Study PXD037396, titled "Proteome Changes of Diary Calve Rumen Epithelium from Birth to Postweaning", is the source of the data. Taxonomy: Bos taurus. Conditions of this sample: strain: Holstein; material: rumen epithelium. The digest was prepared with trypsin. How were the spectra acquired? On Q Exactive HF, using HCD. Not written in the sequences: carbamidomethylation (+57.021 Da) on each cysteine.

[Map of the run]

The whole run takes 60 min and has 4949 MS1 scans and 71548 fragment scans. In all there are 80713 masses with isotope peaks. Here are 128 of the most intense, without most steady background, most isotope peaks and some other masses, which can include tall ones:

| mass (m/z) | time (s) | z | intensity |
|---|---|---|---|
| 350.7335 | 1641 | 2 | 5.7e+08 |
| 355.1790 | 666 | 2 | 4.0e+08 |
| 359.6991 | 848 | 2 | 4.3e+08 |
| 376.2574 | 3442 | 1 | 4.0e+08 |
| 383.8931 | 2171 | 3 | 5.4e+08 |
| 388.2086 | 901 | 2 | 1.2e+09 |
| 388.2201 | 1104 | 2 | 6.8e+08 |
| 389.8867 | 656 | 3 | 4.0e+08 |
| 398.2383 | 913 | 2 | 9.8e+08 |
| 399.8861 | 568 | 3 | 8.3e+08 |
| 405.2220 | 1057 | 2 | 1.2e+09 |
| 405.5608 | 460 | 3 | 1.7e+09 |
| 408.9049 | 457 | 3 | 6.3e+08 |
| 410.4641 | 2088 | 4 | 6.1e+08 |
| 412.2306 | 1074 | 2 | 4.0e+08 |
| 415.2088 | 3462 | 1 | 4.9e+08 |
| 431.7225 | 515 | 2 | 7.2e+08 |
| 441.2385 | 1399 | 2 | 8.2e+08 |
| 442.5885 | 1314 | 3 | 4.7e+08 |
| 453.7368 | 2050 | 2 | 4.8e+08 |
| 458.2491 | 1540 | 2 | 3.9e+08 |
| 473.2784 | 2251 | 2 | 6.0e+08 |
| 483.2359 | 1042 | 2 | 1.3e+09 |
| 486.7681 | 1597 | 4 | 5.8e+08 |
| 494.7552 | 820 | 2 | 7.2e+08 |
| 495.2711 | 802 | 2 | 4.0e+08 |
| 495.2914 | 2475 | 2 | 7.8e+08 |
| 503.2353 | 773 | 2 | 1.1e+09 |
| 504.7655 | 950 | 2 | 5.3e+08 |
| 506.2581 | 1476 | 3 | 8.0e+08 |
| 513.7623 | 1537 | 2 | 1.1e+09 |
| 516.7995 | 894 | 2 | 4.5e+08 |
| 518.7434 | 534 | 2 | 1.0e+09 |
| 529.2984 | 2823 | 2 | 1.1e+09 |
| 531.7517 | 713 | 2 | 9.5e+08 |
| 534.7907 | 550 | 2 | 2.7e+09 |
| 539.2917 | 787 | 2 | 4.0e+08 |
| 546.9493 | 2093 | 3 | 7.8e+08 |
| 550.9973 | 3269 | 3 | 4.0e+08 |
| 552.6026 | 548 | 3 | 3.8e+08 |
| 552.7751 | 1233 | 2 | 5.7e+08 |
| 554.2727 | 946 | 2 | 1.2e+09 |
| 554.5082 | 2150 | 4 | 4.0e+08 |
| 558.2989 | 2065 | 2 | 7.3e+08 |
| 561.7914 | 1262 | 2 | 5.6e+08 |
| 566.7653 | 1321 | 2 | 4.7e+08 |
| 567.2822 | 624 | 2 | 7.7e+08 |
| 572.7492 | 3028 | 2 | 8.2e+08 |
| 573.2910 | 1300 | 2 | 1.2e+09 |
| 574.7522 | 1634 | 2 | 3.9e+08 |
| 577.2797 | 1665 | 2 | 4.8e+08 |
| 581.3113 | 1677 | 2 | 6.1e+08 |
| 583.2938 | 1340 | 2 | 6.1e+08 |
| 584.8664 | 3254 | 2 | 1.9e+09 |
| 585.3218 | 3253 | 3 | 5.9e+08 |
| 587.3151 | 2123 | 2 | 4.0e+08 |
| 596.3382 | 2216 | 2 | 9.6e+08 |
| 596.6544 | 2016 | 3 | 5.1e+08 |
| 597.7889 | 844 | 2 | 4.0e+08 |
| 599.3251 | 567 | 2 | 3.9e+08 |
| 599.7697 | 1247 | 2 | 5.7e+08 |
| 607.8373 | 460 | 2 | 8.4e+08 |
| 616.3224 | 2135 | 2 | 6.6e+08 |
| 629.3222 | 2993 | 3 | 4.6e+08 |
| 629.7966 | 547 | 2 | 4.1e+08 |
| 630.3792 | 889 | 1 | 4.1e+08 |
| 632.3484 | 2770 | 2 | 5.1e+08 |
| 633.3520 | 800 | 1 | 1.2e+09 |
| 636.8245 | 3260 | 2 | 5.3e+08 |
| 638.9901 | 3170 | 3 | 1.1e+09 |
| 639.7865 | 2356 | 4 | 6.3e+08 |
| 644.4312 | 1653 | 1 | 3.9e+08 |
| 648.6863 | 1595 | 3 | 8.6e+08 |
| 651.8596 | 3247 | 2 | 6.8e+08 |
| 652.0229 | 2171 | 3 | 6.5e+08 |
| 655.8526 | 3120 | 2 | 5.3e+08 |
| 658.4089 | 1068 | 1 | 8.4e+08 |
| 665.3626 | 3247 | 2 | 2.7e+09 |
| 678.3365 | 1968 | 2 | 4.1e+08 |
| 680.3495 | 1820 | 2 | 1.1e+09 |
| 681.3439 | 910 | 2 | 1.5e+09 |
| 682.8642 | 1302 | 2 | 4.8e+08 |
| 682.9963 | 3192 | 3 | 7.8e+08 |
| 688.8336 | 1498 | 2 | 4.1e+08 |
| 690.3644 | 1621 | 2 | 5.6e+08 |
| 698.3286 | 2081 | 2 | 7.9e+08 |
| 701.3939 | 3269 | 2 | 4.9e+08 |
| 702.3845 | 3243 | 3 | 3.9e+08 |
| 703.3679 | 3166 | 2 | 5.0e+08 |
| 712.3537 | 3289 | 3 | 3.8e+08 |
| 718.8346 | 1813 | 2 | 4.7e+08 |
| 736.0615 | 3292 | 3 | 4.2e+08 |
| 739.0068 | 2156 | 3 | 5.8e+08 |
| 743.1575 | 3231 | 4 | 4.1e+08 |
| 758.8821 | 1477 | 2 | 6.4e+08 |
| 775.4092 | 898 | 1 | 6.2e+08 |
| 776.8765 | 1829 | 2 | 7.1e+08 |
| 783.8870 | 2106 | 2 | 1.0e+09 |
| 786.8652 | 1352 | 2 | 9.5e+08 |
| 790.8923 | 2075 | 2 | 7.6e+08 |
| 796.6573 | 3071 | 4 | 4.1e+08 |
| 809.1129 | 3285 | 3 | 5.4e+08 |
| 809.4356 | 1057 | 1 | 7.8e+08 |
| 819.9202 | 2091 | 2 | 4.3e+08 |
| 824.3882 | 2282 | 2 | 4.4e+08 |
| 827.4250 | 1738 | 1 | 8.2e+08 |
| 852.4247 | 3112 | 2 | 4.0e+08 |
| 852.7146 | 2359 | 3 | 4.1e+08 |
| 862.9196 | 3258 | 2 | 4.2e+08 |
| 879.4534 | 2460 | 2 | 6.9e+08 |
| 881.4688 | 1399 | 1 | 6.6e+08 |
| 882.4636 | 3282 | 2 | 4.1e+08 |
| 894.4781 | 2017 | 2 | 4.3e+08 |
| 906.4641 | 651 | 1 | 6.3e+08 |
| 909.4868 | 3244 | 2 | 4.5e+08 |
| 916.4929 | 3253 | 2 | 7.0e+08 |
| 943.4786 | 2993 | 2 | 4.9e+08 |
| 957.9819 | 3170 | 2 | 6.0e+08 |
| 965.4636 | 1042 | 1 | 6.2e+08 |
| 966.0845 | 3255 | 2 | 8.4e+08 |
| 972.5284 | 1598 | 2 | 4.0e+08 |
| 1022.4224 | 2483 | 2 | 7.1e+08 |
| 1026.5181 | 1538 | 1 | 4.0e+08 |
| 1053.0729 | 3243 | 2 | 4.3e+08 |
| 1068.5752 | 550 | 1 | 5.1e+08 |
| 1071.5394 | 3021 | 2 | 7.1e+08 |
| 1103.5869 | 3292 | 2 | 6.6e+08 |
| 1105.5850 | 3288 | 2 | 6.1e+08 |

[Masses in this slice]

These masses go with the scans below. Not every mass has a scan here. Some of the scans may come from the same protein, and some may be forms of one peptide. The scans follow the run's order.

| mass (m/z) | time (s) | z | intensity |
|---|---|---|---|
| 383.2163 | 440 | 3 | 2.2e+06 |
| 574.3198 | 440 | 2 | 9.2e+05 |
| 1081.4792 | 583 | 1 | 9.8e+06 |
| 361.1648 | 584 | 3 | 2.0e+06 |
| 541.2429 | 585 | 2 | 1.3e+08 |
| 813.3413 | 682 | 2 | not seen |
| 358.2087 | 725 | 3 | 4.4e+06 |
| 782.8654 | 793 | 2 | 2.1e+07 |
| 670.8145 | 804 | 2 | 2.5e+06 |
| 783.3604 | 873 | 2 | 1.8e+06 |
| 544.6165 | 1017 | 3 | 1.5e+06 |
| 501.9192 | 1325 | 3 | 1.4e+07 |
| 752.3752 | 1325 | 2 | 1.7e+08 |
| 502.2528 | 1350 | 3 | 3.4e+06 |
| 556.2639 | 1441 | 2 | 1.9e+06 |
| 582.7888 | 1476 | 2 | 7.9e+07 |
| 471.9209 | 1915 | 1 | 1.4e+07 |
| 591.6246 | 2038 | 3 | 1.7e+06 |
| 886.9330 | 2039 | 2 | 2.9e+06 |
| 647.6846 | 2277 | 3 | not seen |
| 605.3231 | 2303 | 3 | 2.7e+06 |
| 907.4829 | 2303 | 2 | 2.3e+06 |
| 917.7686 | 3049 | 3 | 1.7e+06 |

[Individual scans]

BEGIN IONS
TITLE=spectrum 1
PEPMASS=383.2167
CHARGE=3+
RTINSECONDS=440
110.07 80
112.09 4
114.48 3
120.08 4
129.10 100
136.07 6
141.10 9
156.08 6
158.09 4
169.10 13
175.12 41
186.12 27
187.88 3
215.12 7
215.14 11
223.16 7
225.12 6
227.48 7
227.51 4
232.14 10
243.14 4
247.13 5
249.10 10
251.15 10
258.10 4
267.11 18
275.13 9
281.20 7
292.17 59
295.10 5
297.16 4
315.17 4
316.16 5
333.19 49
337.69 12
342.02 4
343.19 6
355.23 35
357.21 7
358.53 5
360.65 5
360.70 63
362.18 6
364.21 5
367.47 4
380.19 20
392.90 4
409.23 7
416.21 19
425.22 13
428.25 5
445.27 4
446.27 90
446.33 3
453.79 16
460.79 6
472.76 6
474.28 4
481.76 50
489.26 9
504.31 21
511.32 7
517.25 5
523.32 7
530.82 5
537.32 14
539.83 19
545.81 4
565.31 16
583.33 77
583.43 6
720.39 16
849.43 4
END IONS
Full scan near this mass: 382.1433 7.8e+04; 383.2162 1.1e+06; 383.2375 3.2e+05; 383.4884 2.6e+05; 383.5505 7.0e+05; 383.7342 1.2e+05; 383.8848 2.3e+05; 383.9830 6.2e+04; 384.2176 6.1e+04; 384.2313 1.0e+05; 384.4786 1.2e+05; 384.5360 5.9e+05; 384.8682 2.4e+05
Rank 1: GKLEHHLTGR [0.99]
From: Elongation factor-like GTPase 1 (EFL1, A0AAA9TE99)
Peaks accounted for:
ion	m/z
H immonium	110.07
R-NH3 immonium	112.09
b3-H2O^2+	141.10
y1-NH3	158.09
b2-NH3	169.10
y1	175.12
b2	186.12
y2-NH3	215.12
int LT	215.14
int HL-CO	223.16
y2	232.14
int HH-CO	247.13
int HL	251.15
int EH	267.11
int HH	275.13
b3-H2O	281.20
y5^2+	292.17
y3-NH3	316.16
y3	333.19
y6^2+	360.70
int LEH-H2O	362.18
y9^3+	364.21
int LEH	380.19
y7-H2O^2+	416.21
y7^2+	425.22
b4	428.25
y4	446.27
y8-H2O^2+	472.76
y8^2+	481.76
int HHLT	489.26
int LEHH	517.25
y9^2+	545.81
b5	565.31
y5	583.33
y6	720.39
y7	849.43

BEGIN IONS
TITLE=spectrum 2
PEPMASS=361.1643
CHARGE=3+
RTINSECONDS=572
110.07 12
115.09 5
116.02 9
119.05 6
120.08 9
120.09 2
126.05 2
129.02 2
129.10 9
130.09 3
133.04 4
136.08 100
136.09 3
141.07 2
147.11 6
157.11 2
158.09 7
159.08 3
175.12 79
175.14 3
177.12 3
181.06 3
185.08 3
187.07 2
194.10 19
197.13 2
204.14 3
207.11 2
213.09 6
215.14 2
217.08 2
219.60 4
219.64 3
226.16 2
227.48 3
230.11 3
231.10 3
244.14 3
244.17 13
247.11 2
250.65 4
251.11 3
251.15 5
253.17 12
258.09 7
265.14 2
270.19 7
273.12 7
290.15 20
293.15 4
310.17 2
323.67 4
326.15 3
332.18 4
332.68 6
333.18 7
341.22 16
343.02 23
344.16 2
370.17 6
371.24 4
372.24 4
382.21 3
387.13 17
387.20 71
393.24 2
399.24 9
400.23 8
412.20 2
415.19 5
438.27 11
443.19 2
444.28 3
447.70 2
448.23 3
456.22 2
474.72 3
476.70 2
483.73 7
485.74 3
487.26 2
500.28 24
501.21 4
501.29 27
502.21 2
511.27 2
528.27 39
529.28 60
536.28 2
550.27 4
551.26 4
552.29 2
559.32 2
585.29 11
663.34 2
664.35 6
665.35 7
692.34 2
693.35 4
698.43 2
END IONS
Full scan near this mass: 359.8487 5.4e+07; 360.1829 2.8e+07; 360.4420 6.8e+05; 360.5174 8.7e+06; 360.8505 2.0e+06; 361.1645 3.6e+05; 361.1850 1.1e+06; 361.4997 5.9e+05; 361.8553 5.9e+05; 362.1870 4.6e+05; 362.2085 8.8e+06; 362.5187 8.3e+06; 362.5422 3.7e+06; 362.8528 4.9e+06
Rank 1: CPEPCPPPK [0.90]
From: Uncharacterized protein (LOC100848804, A0ABI0NXH1)
Peaks accounted for:
ion	m/z
y1-H2O	129.10
y1-NH3	130.09
a1	133.04
y1	147.11
y4^2+	219.64
y2-H2O	226.16
y2	244.17
b2	258.09
y3	341.22
b3	387.13
y4	438.27

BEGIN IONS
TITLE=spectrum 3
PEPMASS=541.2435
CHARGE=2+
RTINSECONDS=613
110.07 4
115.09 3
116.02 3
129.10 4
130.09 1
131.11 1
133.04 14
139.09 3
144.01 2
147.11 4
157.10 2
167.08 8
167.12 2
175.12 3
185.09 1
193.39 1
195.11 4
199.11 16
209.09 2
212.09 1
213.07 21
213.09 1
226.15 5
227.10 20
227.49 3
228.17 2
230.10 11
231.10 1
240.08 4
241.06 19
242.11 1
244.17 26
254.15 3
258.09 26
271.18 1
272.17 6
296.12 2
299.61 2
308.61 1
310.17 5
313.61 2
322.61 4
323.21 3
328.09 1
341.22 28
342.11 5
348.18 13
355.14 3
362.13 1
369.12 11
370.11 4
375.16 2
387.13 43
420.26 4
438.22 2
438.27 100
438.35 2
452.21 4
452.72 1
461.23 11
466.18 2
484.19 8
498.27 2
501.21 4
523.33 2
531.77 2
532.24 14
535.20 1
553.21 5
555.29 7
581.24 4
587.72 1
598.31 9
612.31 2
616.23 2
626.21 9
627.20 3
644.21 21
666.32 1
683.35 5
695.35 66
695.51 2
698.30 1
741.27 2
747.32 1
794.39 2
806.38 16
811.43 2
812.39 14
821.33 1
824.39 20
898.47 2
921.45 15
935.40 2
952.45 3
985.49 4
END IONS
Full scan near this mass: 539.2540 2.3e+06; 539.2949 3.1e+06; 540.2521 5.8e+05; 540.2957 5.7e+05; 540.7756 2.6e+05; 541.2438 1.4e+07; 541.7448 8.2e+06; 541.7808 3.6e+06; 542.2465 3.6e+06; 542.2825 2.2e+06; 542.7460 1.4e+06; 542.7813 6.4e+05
The same neutral mass as scan 2, in a different charge state. Recurring here: that scan's b2, b3, y1, y2, y3 and y4.
Rank 1: CPEPCPPPK [0.99]
From: Uncharacterized protein (LOC100848804, A0ABI0NXH1)
Peaks accounted for:
ion	m/z
y1-H2O	129.10
y1-NH3	130.09
a1	133.04
y1	147.11
int PP-CO	167.12
int PP	195.11
int PE-CO	199.11
int PE-H2O	209.09
y2-H2O	226.15
int PE	227.10
a2	230.10
b2-H2O	240.08
y2	244.17
b2	258.09
y3-H2O	323.21
y3	341.22
y6^2+	348.18
int PCP	355.14
b3-H2O	369.12
b3	387.13
y4-H2O	420.26
y4	438.27
y8^2+	461.23
b4-H2O	466.18
b4	484.19
p-H2O^2+	532.24
int PEPCP	581.24
y5	598.31
a5	616.23
b5-H2O	626.21
b5	644.21
y6	695.35
b6	741.27
y7-H2O	806.38
y7	824.39
y8	921.45

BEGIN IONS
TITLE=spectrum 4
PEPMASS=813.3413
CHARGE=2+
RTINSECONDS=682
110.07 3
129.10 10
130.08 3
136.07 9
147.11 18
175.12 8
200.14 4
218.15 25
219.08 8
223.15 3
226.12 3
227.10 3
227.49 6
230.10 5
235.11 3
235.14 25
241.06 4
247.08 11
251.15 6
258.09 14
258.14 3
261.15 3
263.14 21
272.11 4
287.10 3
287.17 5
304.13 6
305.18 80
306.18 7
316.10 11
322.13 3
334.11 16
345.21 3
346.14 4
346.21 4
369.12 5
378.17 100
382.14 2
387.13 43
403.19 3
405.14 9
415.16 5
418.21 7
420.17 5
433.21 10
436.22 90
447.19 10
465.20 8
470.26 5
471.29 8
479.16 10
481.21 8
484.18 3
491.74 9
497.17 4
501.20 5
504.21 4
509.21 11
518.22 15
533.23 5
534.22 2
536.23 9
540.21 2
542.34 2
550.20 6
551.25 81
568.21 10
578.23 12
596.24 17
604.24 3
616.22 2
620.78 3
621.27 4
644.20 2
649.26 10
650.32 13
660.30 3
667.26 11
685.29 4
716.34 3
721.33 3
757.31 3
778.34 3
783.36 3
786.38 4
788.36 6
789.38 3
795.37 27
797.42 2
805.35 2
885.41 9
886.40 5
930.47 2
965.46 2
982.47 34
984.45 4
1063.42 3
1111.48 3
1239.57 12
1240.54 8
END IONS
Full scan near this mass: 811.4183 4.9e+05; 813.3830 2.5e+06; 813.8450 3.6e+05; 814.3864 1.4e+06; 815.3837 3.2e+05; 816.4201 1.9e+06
Rank 1: CPEPCPPPQCQQK [0.99]
From: Uncharacterized protein (LOC100848804, A0ABI0NXH1)
Peaks accounted for:
ion	m/z
y1-H2O	129.10
y1-NH3	130.08
y1	147.11
a2	230.10
b2	258.09
y2-NH3	258.14
b3-H2O	369.12
b3	387.13
b4	484.18
y8^2+	491.74
b5	644.20
y6	788.36
y7	885.41
y8-NH3	965.46
y8	982.47
b9	1063.42
y10	1239.57

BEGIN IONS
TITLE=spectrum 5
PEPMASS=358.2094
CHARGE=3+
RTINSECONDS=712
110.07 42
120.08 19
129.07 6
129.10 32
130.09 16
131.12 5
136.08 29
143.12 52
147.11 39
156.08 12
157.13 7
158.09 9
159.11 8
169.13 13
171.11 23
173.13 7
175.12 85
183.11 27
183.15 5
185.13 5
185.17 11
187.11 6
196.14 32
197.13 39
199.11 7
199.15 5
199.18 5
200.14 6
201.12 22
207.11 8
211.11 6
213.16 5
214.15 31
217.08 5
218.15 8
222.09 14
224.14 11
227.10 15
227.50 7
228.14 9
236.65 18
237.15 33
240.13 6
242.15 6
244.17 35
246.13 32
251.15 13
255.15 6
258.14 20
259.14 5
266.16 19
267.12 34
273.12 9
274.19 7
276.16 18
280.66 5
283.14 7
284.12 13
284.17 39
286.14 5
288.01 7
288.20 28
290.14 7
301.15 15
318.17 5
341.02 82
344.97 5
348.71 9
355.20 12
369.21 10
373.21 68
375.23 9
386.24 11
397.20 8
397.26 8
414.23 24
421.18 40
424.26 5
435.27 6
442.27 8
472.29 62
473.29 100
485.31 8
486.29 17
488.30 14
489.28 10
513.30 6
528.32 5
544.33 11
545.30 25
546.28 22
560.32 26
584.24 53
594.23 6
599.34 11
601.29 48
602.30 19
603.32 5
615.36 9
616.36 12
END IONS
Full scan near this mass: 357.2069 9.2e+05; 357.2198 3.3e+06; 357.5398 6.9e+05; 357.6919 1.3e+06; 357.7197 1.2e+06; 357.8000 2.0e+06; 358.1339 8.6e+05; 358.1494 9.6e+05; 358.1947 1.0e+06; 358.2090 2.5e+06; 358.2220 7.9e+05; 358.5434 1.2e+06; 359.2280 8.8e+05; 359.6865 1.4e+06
Rank 1: KGDIVYIHK [0.99]
From: Vinexin (SORBS3, A0A3Q1M0U3)
Peaks accounted for:
ion	m/z
H immonium	110.07
y1-H2O	129.10
y1-NH3	130.09
Y immonium	136.08
y1	147.11
b4-NH3^2+	199.11
y2-H2O	266.16
y4^2+	280.66
b3-H2O	283.14
b3-NH3	284.12
y2	284.17
b3	301.15
a4	386.24
b4-NH3	397.20
y3	397.26
b4	414.23
a5	485.31
b5	513.30
y4	560.32

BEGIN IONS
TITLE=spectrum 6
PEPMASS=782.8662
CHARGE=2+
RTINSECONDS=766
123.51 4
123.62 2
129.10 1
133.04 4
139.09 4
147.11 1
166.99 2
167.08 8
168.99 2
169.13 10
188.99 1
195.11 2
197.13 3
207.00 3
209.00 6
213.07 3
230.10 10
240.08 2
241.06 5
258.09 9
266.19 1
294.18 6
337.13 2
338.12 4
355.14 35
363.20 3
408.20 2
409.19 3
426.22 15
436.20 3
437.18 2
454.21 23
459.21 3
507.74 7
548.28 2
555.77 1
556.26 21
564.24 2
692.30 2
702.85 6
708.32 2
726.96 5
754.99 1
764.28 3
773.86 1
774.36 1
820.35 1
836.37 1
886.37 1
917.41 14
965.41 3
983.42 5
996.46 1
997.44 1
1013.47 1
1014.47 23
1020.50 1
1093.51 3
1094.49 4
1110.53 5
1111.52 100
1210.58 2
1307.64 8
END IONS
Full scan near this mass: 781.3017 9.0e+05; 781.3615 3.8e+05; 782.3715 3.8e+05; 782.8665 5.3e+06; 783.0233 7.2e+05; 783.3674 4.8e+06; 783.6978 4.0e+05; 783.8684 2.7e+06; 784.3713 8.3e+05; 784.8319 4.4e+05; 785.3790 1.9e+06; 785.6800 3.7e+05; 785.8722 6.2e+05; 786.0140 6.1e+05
Rank 1: CPPVPPPQQCQEK [0.99]
From: Uncharacterized protein (LOC100848804, A0ABI0NXH1)
Peaks accounted for:
ion	m/z
y1-H2O	129.10
a1	133.04
y1	147.11
int PV-CO	169.13
int PP	195.11
int PV	197.13
a2	230.10
b2-H2O	240.08
b2	258.09
int PPV	294.18
b3-H2O	337.13
b3	355.14
a4	426.22
b4-H2O	436.20
b4	454.21
y7^2+	459.21
y8^2+	507.74
int PPPQQ	548.28
y9^2+	556.26
y4	564.24
y5	692.30
y12^2+	702.85
int PPPQQC	708.32
p-H2O^2+	773.86
p-NH3^2+	774.36
y6	820.35
y7	917.41
y8-H2O	996.46
y8-NH3	997.44
y8	1014.47
y9-H2O	1093.51
y9-NH3	1094.49
y9	1111.52
y10	1210.58
y11	1307.64

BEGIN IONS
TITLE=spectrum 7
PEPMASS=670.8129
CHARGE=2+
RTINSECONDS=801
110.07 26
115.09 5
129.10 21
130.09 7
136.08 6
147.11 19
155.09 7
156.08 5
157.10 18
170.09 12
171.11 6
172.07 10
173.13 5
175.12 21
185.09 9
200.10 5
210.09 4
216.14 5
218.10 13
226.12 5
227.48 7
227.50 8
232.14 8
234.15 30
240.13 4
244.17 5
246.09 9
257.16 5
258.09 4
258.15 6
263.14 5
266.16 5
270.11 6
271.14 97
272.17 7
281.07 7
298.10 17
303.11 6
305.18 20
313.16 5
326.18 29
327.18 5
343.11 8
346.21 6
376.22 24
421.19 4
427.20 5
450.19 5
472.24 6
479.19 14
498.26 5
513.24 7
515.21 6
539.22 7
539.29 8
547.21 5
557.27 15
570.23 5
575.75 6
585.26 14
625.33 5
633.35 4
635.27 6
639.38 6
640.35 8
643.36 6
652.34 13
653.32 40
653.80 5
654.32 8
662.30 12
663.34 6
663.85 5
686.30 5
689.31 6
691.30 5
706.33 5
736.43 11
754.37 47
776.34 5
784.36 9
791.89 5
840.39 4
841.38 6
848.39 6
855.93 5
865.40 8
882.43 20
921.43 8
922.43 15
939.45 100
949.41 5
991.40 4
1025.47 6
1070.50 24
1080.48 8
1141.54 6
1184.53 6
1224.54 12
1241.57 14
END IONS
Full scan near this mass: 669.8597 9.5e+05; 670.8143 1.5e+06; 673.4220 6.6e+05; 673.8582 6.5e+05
Rank 1: VGNMGQTNYAASK [0.99]
From: (3R)-3-hydroxyacyl-CoA dehydrogenase (HSD17B8, A0AAF6DLJ3)
Peaks accounted for:
ion	m/z
a2	129.10
y1-NH3	130.09
Y immonium	136.08
y1	147.11
b2	157.10
int GN	172.07
y2-H2O	216.14
int NM-CO	218.10
y2	234.15
int NM	246.09
b3	271.14
int GNM	303.11
y3	305.18
y4	376.22
y5	539.29
b6-NH3	570.23
y6	653.32
p-NH3^2+	662.30
y7	754.37
y8-NH3	865.40
y8	882.43
y9-H2O	921.43
y9-NH3	922.43
y9	939.45
y10	1070.50
y11	1184.53
y12-NH3	1224.54
y12	1241.57

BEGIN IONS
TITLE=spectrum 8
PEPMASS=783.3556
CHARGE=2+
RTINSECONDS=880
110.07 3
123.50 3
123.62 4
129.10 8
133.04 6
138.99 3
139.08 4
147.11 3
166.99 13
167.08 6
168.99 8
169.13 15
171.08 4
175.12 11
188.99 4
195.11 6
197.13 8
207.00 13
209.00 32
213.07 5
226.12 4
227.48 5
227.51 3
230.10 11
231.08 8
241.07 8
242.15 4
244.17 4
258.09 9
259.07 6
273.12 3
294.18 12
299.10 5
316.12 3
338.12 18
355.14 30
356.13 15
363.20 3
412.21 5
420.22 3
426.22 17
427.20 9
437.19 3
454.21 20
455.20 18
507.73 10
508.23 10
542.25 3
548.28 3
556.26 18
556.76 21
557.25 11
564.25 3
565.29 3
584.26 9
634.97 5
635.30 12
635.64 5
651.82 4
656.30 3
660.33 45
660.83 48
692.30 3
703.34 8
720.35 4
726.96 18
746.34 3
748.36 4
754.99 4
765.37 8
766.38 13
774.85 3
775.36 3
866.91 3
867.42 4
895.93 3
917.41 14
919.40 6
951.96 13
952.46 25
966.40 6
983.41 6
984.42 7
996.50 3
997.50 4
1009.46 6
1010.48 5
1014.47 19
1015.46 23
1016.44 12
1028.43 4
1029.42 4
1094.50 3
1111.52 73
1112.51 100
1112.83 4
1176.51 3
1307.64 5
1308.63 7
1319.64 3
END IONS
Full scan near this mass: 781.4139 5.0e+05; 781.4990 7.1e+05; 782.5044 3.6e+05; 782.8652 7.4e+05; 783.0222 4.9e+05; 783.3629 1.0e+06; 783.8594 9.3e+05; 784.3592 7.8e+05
Rank 1: CPPVPPPQ[+0.9840]QCQEK [0.30]
From: Uncharacterized protein (LOC100848804, A0ABI0NXH1), if the peptide is right
Peaks accounted for:
ion	m/z
y1-H2O	129.10
a1	133.04
y1	147.11
a2	230.10
b2	258.09
int PPV	294.18
b3	355.14
a4	426.22
b4	454.21
y8^2+	508.23
y9^2+	556.76
y4	564.25
y5	692.30
y12^2+	703.34
p-NH3^2+	774.85
y8	1015.46
y9-H2O	1094.50
y9	1112.51
y11	1308.63

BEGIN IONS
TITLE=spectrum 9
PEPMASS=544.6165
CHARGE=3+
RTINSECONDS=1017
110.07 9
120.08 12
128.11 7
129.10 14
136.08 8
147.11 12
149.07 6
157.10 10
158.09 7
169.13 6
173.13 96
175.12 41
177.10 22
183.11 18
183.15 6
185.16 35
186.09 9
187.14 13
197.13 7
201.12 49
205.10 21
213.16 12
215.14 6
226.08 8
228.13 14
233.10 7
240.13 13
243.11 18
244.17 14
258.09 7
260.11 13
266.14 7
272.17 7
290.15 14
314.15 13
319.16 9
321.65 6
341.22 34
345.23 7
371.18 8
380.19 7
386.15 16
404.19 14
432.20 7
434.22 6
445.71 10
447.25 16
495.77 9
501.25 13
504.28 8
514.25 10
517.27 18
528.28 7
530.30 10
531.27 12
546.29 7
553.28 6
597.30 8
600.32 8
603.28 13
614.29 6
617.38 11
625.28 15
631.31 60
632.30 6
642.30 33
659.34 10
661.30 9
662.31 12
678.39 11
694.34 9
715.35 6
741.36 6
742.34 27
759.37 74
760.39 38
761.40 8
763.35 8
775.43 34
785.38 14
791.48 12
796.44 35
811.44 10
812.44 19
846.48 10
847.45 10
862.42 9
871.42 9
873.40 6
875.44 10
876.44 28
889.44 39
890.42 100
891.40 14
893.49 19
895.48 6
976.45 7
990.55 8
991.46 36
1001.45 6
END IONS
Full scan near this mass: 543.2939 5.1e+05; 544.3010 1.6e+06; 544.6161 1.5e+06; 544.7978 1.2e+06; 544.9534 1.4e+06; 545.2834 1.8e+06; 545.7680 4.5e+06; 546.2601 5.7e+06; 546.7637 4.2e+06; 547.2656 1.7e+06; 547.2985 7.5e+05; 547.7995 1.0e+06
Rank 1: KQPCQPPPVVCPPK [0.99]
From: Uncharacterized protein (LOC100848804, A0ABI0NXH1)
Peaks accounted for:
ion	m/z
b2-H2O^2+	120.08
y1-H2O	129.10
y1	147.11
b2-NH3	240.13
y2	244.17
b5^2+	321.65
y3	341.22
y8^2+	447.25
y9^2+	495.77
y4	501.25
y5	600.32
b5-NH3	625.28
y11-NH3^2+	631.31
b5	642.30
y7	796.44
y8	893.49
y9	990.55

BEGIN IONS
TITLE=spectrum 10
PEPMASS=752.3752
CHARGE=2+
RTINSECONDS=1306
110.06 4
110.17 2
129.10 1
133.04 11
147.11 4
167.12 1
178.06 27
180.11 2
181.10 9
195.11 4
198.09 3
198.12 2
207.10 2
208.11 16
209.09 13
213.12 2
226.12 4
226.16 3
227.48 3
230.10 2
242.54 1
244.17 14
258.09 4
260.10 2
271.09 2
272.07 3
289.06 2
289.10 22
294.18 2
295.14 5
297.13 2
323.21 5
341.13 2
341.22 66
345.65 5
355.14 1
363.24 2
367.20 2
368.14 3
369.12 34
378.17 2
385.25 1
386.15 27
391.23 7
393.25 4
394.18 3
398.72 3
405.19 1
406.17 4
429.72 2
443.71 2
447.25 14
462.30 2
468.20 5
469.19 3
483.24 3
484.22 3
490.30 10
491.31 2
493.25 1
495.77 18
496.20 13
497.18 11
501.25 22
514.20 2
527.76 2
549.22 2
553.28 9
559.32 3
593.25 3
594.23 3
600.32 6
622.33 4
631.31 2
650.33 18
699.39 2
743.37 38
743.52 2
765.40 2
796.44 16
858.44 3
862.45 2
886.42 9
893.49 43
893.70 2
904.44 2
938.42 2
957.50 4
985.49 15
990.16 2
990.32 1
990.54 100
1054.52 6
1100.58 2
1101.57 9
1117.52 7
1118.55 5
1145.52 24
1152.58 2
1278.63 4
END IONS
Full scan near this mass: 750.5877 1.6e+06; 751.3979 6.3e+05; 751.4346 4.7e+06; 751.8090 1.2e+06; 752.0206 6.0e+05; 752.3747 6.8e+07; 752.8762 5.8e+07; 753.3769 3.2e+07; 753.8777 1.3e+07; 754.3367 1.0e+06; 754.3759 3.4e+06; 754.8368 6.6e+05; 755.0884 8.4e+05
Against scan 9, this peptide measures about 128.09 Da lighter. Shared peaks include that scan's y3, y4, y5, y7, y8, y8^2+, y9 and y9^2+. Shifted by that mass: that scan's b5 to 514.20 (b4 here).
Rank 1: QPCQPPPVVCPPK [0.99]
From: Uncharacterized protein (LOC100848804, A0ABI0NXH1)
Peaks accounted for:
ion	m/z
y1-H2O	129.10
C(cam) immonium	133.04
y1	147.11
int PP-CO	167.12
int PP	195.11
a2	198.12
b2-H2O	208.11
b2-NH3	209.09
b2	226.12
y2	244.17
int PC	258.09
int VC	260.10
int CQ	289.10
int PPV	294.18
y3-H2O	323.21
y3	341.22
b3-H2O	368.14
b3-NH3	369.12
b3	386.15
int PPPV	391.23
int PPVV	393.25
y7^2+	398.72
y8^2+	447.25
y4-H2O	483.24
y4-NH3	484.22
int PPPVV	490.30
y9^2+	495.77
b4-H2O	496.20
b4-NH3	497.18
y4	501.25
b4	514.20
int PPVVC	553.28
b5-H2O	593.25
b5-NH3	594.23
y5	600.32
y11-NH3^2+	631.31
int PPPVVC	650.33
y6	699.39
p-H2O^2+	743.37
y7	796.44
b8-H2O	886.42
y8	893.49
b8	904.44
b9-H2O	985.49
y9	990.54
y10-NH3	1101.57
b10-H2O	1145.52
y11	1278.63

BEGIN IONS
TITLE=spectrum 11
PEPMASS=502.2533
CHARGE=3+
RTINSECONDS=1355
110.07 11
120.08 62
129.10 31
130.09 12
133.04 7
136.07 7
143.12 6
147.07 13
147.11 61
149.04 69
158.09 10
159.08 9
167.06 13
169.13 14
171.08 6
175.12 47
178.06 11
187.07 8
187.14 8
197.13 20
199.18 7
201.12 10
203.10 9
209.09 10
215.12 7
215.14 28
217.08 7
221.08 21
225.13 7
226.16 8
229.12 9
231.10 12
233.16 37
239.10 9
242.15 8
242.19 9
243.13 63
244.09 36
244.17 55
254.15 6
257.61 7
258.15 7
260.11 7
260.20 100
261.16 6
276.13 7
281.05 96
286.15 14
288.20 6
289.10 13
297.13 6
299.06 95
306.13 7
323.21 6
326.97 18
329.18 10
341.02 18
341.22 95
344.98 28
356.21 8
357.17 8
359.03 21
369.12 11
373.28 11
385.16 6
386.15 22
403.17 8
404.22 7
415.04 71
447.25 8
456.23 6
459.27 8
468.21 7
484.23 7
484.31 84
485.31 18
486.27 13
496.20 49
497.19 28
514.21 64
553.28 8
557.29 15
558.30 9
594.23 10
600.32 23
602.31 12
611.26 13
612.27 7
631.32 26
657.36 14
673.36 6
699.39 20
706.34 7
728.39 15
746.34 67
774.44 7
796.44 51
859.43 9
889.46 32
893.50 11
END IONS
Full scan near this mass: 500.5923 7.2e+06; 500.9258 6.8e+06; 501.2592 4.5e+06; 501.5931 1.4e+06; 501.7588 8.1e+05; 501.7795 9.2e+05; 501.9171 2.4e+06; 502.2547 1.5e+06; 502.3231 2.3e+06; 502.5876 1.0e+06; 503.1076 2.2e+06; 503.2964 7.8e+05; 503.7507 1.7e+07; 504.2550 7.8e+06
Rank 1: QPCQPPPVVCPPK selected as M+1 [0.99]
From: Uncharacterized protein (LOC100848804, A0ABI0NXH1)
Peaks accounted for:
ion	m/z
y1-H2O	129.10
y1-NH3	130.09
C(cam) immonium	133.04
y1	147.11
b2-NH3	209.09
y2-H2O	226.16
y2	244.17
y3-H2O	323.21
y3	341.22
b3-NH3	369.12
b3	386.15
y8^2+	447.25
y4-NH3	484.23
b4-H2O	496.20
b4-NH3	497.19
b4	514.21
int PPVVC	553.28
b5-NH3	594.23
y5	600.32
b5	611.26
y6	699.39
y7	796.44
y8	893.50

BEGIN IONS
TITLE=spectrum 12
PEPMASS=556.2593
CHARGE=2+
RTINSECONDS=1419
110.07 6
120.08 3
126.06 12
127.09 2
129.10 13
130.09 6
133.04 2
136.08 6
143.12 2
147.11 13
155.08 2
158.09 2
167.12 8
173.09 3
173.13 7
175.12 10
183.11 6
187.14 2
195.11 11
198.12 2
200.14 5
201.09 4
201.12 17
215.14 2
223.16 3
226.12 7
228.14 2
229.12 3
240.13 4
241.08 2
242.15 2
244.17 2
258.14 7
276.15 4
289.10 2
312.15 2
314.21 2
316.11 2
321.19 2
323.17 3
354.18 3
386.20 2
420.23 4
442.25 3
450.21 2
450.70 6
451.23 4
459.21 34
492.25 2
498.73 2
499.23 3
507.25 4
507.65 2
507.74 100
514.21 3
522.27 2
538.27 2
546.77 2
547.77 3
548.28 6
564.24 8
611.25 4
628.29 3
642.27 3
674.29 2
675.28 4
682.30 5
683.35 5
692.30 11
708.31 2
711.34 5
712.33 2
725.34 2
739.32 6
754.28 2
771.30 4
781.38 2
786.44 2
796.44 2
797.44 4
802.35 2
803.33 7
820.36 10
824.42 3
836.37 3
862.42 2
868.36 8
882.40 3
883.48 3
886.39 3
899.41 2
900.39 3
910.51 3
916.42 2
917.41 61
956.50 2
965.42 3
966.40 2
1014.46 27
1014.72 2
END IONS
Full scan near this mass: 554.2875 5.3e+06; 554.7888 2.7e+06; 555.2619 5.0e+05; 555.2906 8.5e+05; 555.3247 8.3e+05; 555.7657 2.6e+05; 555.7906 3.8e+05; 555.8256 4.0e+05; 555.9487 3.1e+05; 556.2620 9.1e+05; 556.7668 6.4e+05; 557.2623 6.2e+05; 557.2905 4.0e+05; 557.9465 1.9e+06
Compared with scan 6, this peptide measures about 453.21 Da lighter. Recurring here: that scan's y1, y4, y5, y6, y7, y7^2+, y8 and y8^2+.
Rank 1: PPPQQCQEK [0.99]
From: Uncharacterized protein (LOC100848804, A0ABI0NXH1)
Peaks accounted for:
ion	m/z
y1-H2O	129.10
y1-NH3	130.09
C(cam) immonium	133.04
y1	147.11
a2	167.12
b2	195.11
int PQ-CO	198.12
int PQ	226.12
y2-H2O	258.14
y2	276.15
int QC	289.10
int PPQ	323.17
int PQQ	354.18
y3-H2O	386.20
b4	420.23
y7-H2O^2+	450.21
y7-NH3^2+	450.70
int PPQQ	451.23
y7^2+	459.21
y8-H2O^2+	498.73
y8-NH3^2+	499.23
y8^2+	507.74
int PQQC	514.21
b5	548.28
y4	564.24
int PPQQC	611.25
int PQQCQ	642.27
y5-H2O	674.29
y5-NH3	675.28
y5	692.30
b6	708.31
int PPQQCQ	739.32
y6-H2O	802.35
y6-NH3	803.33
y6	820.36
b7	836.37
y7-H2O	899.41
y7-NH3	900.39
y7	917.41
b8	965.42
y8	1014.46

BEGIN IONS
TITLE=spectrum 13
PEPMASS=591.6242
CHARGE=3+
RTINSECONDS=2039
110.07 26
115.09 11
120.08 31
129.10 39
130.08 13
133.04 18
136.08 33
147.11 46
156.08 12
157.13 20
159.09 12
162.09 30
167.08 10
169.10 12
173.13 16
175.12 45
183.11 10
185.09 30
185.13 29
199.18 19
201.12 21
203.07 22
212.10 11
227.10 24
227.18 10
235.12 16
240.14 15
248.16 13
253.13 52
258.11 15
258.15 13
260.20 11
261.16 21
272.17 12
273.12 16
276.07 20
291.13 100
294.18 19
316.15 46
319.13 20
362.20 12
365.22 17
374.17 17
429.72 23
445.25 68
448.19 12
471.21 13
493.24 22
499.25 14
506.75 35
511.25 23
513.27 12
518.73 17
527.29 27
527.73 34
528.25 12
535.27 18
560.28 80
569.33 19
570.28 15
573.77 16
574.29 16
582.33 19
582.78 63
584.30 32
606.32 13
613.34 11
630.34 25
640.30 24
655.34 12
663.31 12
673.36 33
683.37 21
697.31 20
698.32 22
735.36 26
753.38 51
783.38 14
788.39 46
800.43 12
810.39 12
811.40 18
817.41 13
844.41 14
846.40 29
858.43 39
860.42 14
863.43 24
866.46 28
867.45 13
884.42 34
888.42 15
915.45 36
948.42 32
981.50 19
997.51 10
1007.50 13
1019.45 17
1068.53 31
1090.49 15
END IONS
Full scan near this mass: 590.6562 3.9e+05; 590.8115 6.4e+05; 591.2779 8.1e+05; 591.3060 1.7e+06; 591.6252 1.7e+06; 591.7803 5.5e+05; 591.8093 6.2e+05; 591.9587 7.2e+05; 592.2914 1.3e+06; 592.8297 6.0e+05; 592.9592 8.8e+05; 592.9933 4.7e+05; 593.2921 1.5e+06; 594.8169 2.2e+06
Rank 1: LAAEGAAVAACDLDGAAAR [0.99]
From: (3R)-3-hydroxyacyl-CoA dehydrogenase (HSD17B8, A0AAF6DLJ3)
Peaks accounted for:
ion	m/z
C(cam) immonium	133.04
a2	157.13
y1	175.12
b2	185.13
y5	445.25
b6	513.27
y6	560.28
b7	584.30
y7	673.36
b8	683.37
y8	788.39
y9	948.42
y10	1019.45
y11	1090.49
Further peaks fit a co-eluting peptide: SDLLLESYNK (2+), giving y1 147.11, b2 203.07, y2 261.16, b3 316.15, y4 511.25, y6 753.38, y7 866.46

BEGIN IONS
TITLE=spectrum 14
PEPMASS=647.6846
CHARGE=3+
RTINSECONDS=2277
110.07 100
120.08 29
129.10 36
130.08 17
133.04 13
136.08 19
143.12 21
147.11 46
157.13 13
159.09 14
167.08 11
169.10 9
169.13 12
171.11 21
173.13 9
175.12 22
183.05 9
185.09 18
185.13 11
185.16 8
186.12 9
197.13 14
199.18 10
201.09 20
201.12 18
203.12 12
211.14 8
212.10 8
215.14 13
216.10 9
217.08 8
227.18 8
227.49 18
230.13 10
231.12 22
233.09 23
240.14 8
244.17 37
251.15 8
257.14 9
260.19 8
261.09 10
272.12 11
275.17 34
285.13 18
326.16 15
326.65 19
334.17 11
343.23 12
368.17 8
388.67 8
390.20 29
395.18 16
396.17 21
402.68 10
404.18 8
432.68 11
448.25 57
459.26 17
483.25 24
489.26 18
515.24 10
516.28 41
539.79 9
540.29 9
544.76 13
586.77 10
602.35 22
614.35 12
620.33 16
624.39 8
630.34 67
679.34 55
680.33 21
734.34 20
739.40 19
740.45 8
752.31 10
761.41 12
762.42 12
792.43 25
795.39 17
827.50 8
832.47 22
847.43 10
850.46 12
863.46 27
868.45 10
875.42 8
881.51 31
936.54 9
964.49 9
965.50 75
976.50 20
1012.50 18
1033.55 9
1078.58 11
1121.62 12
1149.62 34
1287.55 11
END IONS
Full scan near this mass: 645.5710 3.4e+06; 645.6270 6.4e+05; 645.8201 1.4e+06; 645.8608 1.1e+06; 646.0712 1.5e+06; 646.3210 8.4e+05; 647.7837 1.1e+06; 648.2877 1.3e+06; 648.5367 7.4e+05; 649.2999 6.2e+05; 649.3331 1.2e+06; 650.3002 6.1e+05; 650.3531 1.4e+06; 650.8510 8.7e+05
Rank 1: AVLRPSPEDLAIYGPNTK [0.99]
From: Tight junction protein 2 (TJP2, A0A3Q1NJS7)
Peaks accounted for:
ion	m/z
y1-H2O	129.10
y1-NH3	130.08
Y immonium	136.08
a2	143.12
y1	147.11
b2	171.11
y4^2+	230.13
int IYG	334.17
y4	459.26
b9^2+	483.25
y5	516.28
b10^2+	539.79
b10^2+ 13C	540.29
b6	624.39
y6	679.34
y7	792.43
b8-H2O	832.47
y8	863.46
b9	965.50
b10	1078.58
b11	1149.62

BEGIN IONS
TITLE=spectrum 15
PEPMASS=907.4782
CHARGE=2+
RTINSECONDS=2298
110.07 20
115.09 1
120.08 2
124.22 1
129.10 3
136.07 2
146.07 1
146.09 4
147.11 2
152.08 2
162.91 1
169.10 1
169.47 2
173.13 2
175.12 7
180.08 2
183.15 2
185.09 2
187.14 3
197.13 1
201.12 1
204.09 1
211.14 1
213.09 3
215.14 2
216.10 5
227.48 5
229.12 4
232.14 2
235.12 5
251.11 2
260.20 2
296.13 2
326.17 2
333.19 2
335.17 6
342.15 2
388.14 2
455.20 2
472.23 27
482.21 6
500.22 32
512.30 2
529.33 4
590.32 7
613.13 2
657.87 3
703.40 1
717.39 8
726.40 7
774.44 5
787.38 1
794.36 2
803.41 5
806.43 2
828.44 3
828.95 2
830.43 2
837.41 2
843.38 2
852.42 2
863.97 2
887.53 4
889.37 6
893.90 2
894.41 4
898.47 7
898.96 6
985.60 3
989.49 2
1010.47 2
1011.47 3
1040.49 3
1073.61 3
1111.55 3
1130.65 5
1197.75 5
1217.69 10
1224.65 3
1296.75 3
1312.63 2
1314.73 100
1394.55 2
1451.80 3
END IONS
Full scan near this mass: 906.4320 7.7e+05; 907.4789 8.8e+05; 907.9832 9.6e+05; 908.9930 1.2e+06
Rank 1: SAGFHPSGSVLAIGTVTGR [0.99]
From: EMAP like 2 (EML2, A0A3Q1LJU5)
Peaks accounted for:
ion	m/z
H immonium	110.07
F immonium	120.08
int TV-CO	173.13
y1	175.12
int PS	185.09
int TV	201.12
b3	216.10
y2	232.14
int HP	235.12
y3	333.19
int GFH	342.15
a5	472.23
b5-H2O	482.21
b5	500.22
y6	590.32
y14^2+	657.87
y7	703.40
y15-H2O^2+	717.39
y15^2+	726.40
y8	774.44
y17^2+	828.44
y18^2+	863.97
y9	887.53
p-H2O^2+	898.47
p-NH3^2+	898.96
b12	1111.55
y12	1130.65
y13	1217.69
b13	1224.65
y14	1314.73
y15	1451.80

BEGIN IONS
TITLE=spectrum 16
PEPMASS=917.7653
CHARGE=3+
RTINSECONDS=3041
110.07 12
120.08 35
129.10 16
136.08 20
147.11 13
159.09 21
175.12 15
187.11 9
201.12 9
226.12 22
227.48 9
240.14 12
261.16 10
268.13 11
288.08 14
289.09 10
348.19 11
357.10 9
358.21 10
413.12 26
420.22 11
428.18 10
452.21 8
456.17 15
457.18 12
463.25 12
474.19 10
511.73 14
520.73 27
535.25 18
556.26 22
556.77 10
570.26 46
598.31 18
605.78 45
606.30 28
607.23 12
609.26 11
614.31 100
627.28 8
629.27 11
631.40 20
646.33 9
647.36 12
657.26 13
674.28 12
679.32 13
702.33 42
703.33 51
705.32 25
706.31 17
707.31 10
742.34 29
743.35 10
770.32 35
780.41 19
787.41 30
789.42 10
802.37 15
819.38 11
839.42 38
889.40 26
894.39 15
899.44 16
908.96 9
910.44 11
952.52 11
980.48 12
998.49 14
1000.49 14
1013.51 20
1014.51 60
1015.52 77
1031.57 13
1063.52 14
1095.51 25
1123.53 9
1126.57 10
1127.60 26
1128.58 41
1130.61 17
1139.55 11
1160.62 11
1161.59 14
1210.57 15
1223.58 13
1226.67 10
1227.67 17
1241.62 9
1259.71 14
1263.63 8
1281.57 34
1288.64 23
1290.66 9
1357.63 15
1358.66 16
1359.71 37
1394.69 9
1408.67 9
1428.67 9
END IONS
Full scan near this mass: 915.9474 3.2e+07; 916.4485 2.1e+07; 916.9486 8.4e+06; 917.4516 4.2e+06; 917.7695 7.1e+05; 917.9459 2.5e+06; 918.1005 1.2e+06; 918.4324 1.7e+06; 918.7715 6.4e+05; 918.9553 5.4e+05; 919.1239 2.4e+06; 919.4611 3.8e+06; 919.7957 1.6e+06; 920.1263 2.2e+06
Rank 1: YGGHSSHVTNVAFLWDDSMALTTGGK [0.90]
From: EMAP like 2 (EML2, A0A3Q1LJU5)
Peaks accounted for:
ion	m/z
H immonium	110.07
F immonium	120.08
y1-H2O	129.10
Y immonium	136.08
y1	147.11
W immonium	159.09
y2-NH3	187.11
y3	261.16
y5	463.25
b10-H2O^2+	511.73
b10^2+	520.73
b11^2+	570.26
b12^2+	605.78
y7	647.36
b13^2+	679.32
y10	980.48
y19^2+	1013.51
y11	1095.51
b12	1210.57
y12	1281.57
b13	1357.63
y13	1394.69

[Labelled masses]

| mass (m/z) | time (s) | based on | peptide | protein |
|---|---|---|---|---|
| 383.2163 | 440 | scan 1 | GKLEHHLTGR | EFL1 |
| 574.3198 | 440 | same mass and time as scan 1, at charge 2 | GKLEHHLTGR | EFL1 |
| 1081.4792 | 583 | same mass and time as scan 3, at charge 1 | CPEPCPPPK | Uncharacterized protein (A0ABI0NXH1) |
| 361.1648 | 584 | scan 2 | CPEPCPPPK | Uncharacterized protein (A0ABI0NXH1) |
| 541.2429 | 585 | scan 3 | CPEPCPPPK | Uncharacterized protein (A0ABI0NXH1) |
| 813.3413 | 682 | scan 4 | CPEPCPPPQCQQK | Uncharacterized protein (A0ABI0NXH1) |
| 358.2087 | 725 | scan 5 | KGDIVYIHK | SORBS3 |
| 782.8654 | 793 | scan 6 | CPPVPPPQQCQEK | Uncharacterized protein (A0ABI0NXH1) |
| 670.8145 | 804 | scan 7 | VGNMGQTNYAASK | HSD17B8 |
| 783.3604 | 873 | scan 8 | CPPVPPPQ[+0.9840]QCQEK (only a guess) | Uncharacterized protein (A0ABI0NXH1), if the peptide is right |
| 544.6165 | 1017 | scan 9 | KQPCQPPPVVCPPK | Uncharacterized protein (A0ABI0NXH1) |
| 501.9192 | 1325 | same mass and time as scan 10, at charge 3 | QPCQPPPVVCPPK | Uncharacterized protein (A0ABI0NXH1) |
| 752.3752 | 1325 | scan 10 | QPCQPPPVVCPPK | Uncharacterized protein (A0ABI0NXH1) |
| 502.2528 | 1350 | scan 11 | QPCQPPPVVCPPK selected as M+1 | Uncharacterized protein (A0ABI0NXH1) |
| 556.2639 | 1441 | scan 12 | PPPQQCQEK | Uncharacterized protein (A0ABI0NXH1) |
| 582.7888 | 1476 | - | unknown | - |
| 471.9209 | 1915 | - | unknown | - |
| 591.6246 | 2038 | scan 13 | LAAEGAAVAACDLDGAAAR | HSD17B8 |
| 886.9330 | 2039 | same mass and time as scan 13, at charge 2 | LAAEGAAVAACDLDGAAAR | HSD17B8 |
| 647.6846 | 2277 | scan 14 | AVLRPSPEDLAIYGPNTK | TJP2 |
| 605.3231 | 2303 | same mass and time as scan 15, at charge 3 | SAGFHPSGSVLAIGTVTGR | EML2 |
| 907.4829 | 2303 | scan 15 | SAGFHPSGSVLAIGTVTGR | EML2 |
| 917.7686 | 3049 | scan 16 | YGGHSSHVTNVAFLWDDSMALTTGGK | EML2 |

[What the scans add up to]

- Scans 2, 3, 4, 6, 9, 10, 11 and 12: 6 peptides of Uncharacterized protein (LOC100848804, A0ABI0NXH1). These scans cover residues 9-31 and 41-66 of its 72 residues. Scan 8 may belong here too.
- Scans 7 and 13: 2 peptides of (3R)-3-hydroxyacyl-CoA dehydrogenase (HSD17B8, A0AAF6DLJ3). These scans cover residues 29-47 and 166-178 of its 266 residues.
- Scans 15 and 16: 2 peptides of EMAP like 2 (EML2, A0A3Q1LJU5). These scans cover residues 558-576 and 749-774 of its 784 residues.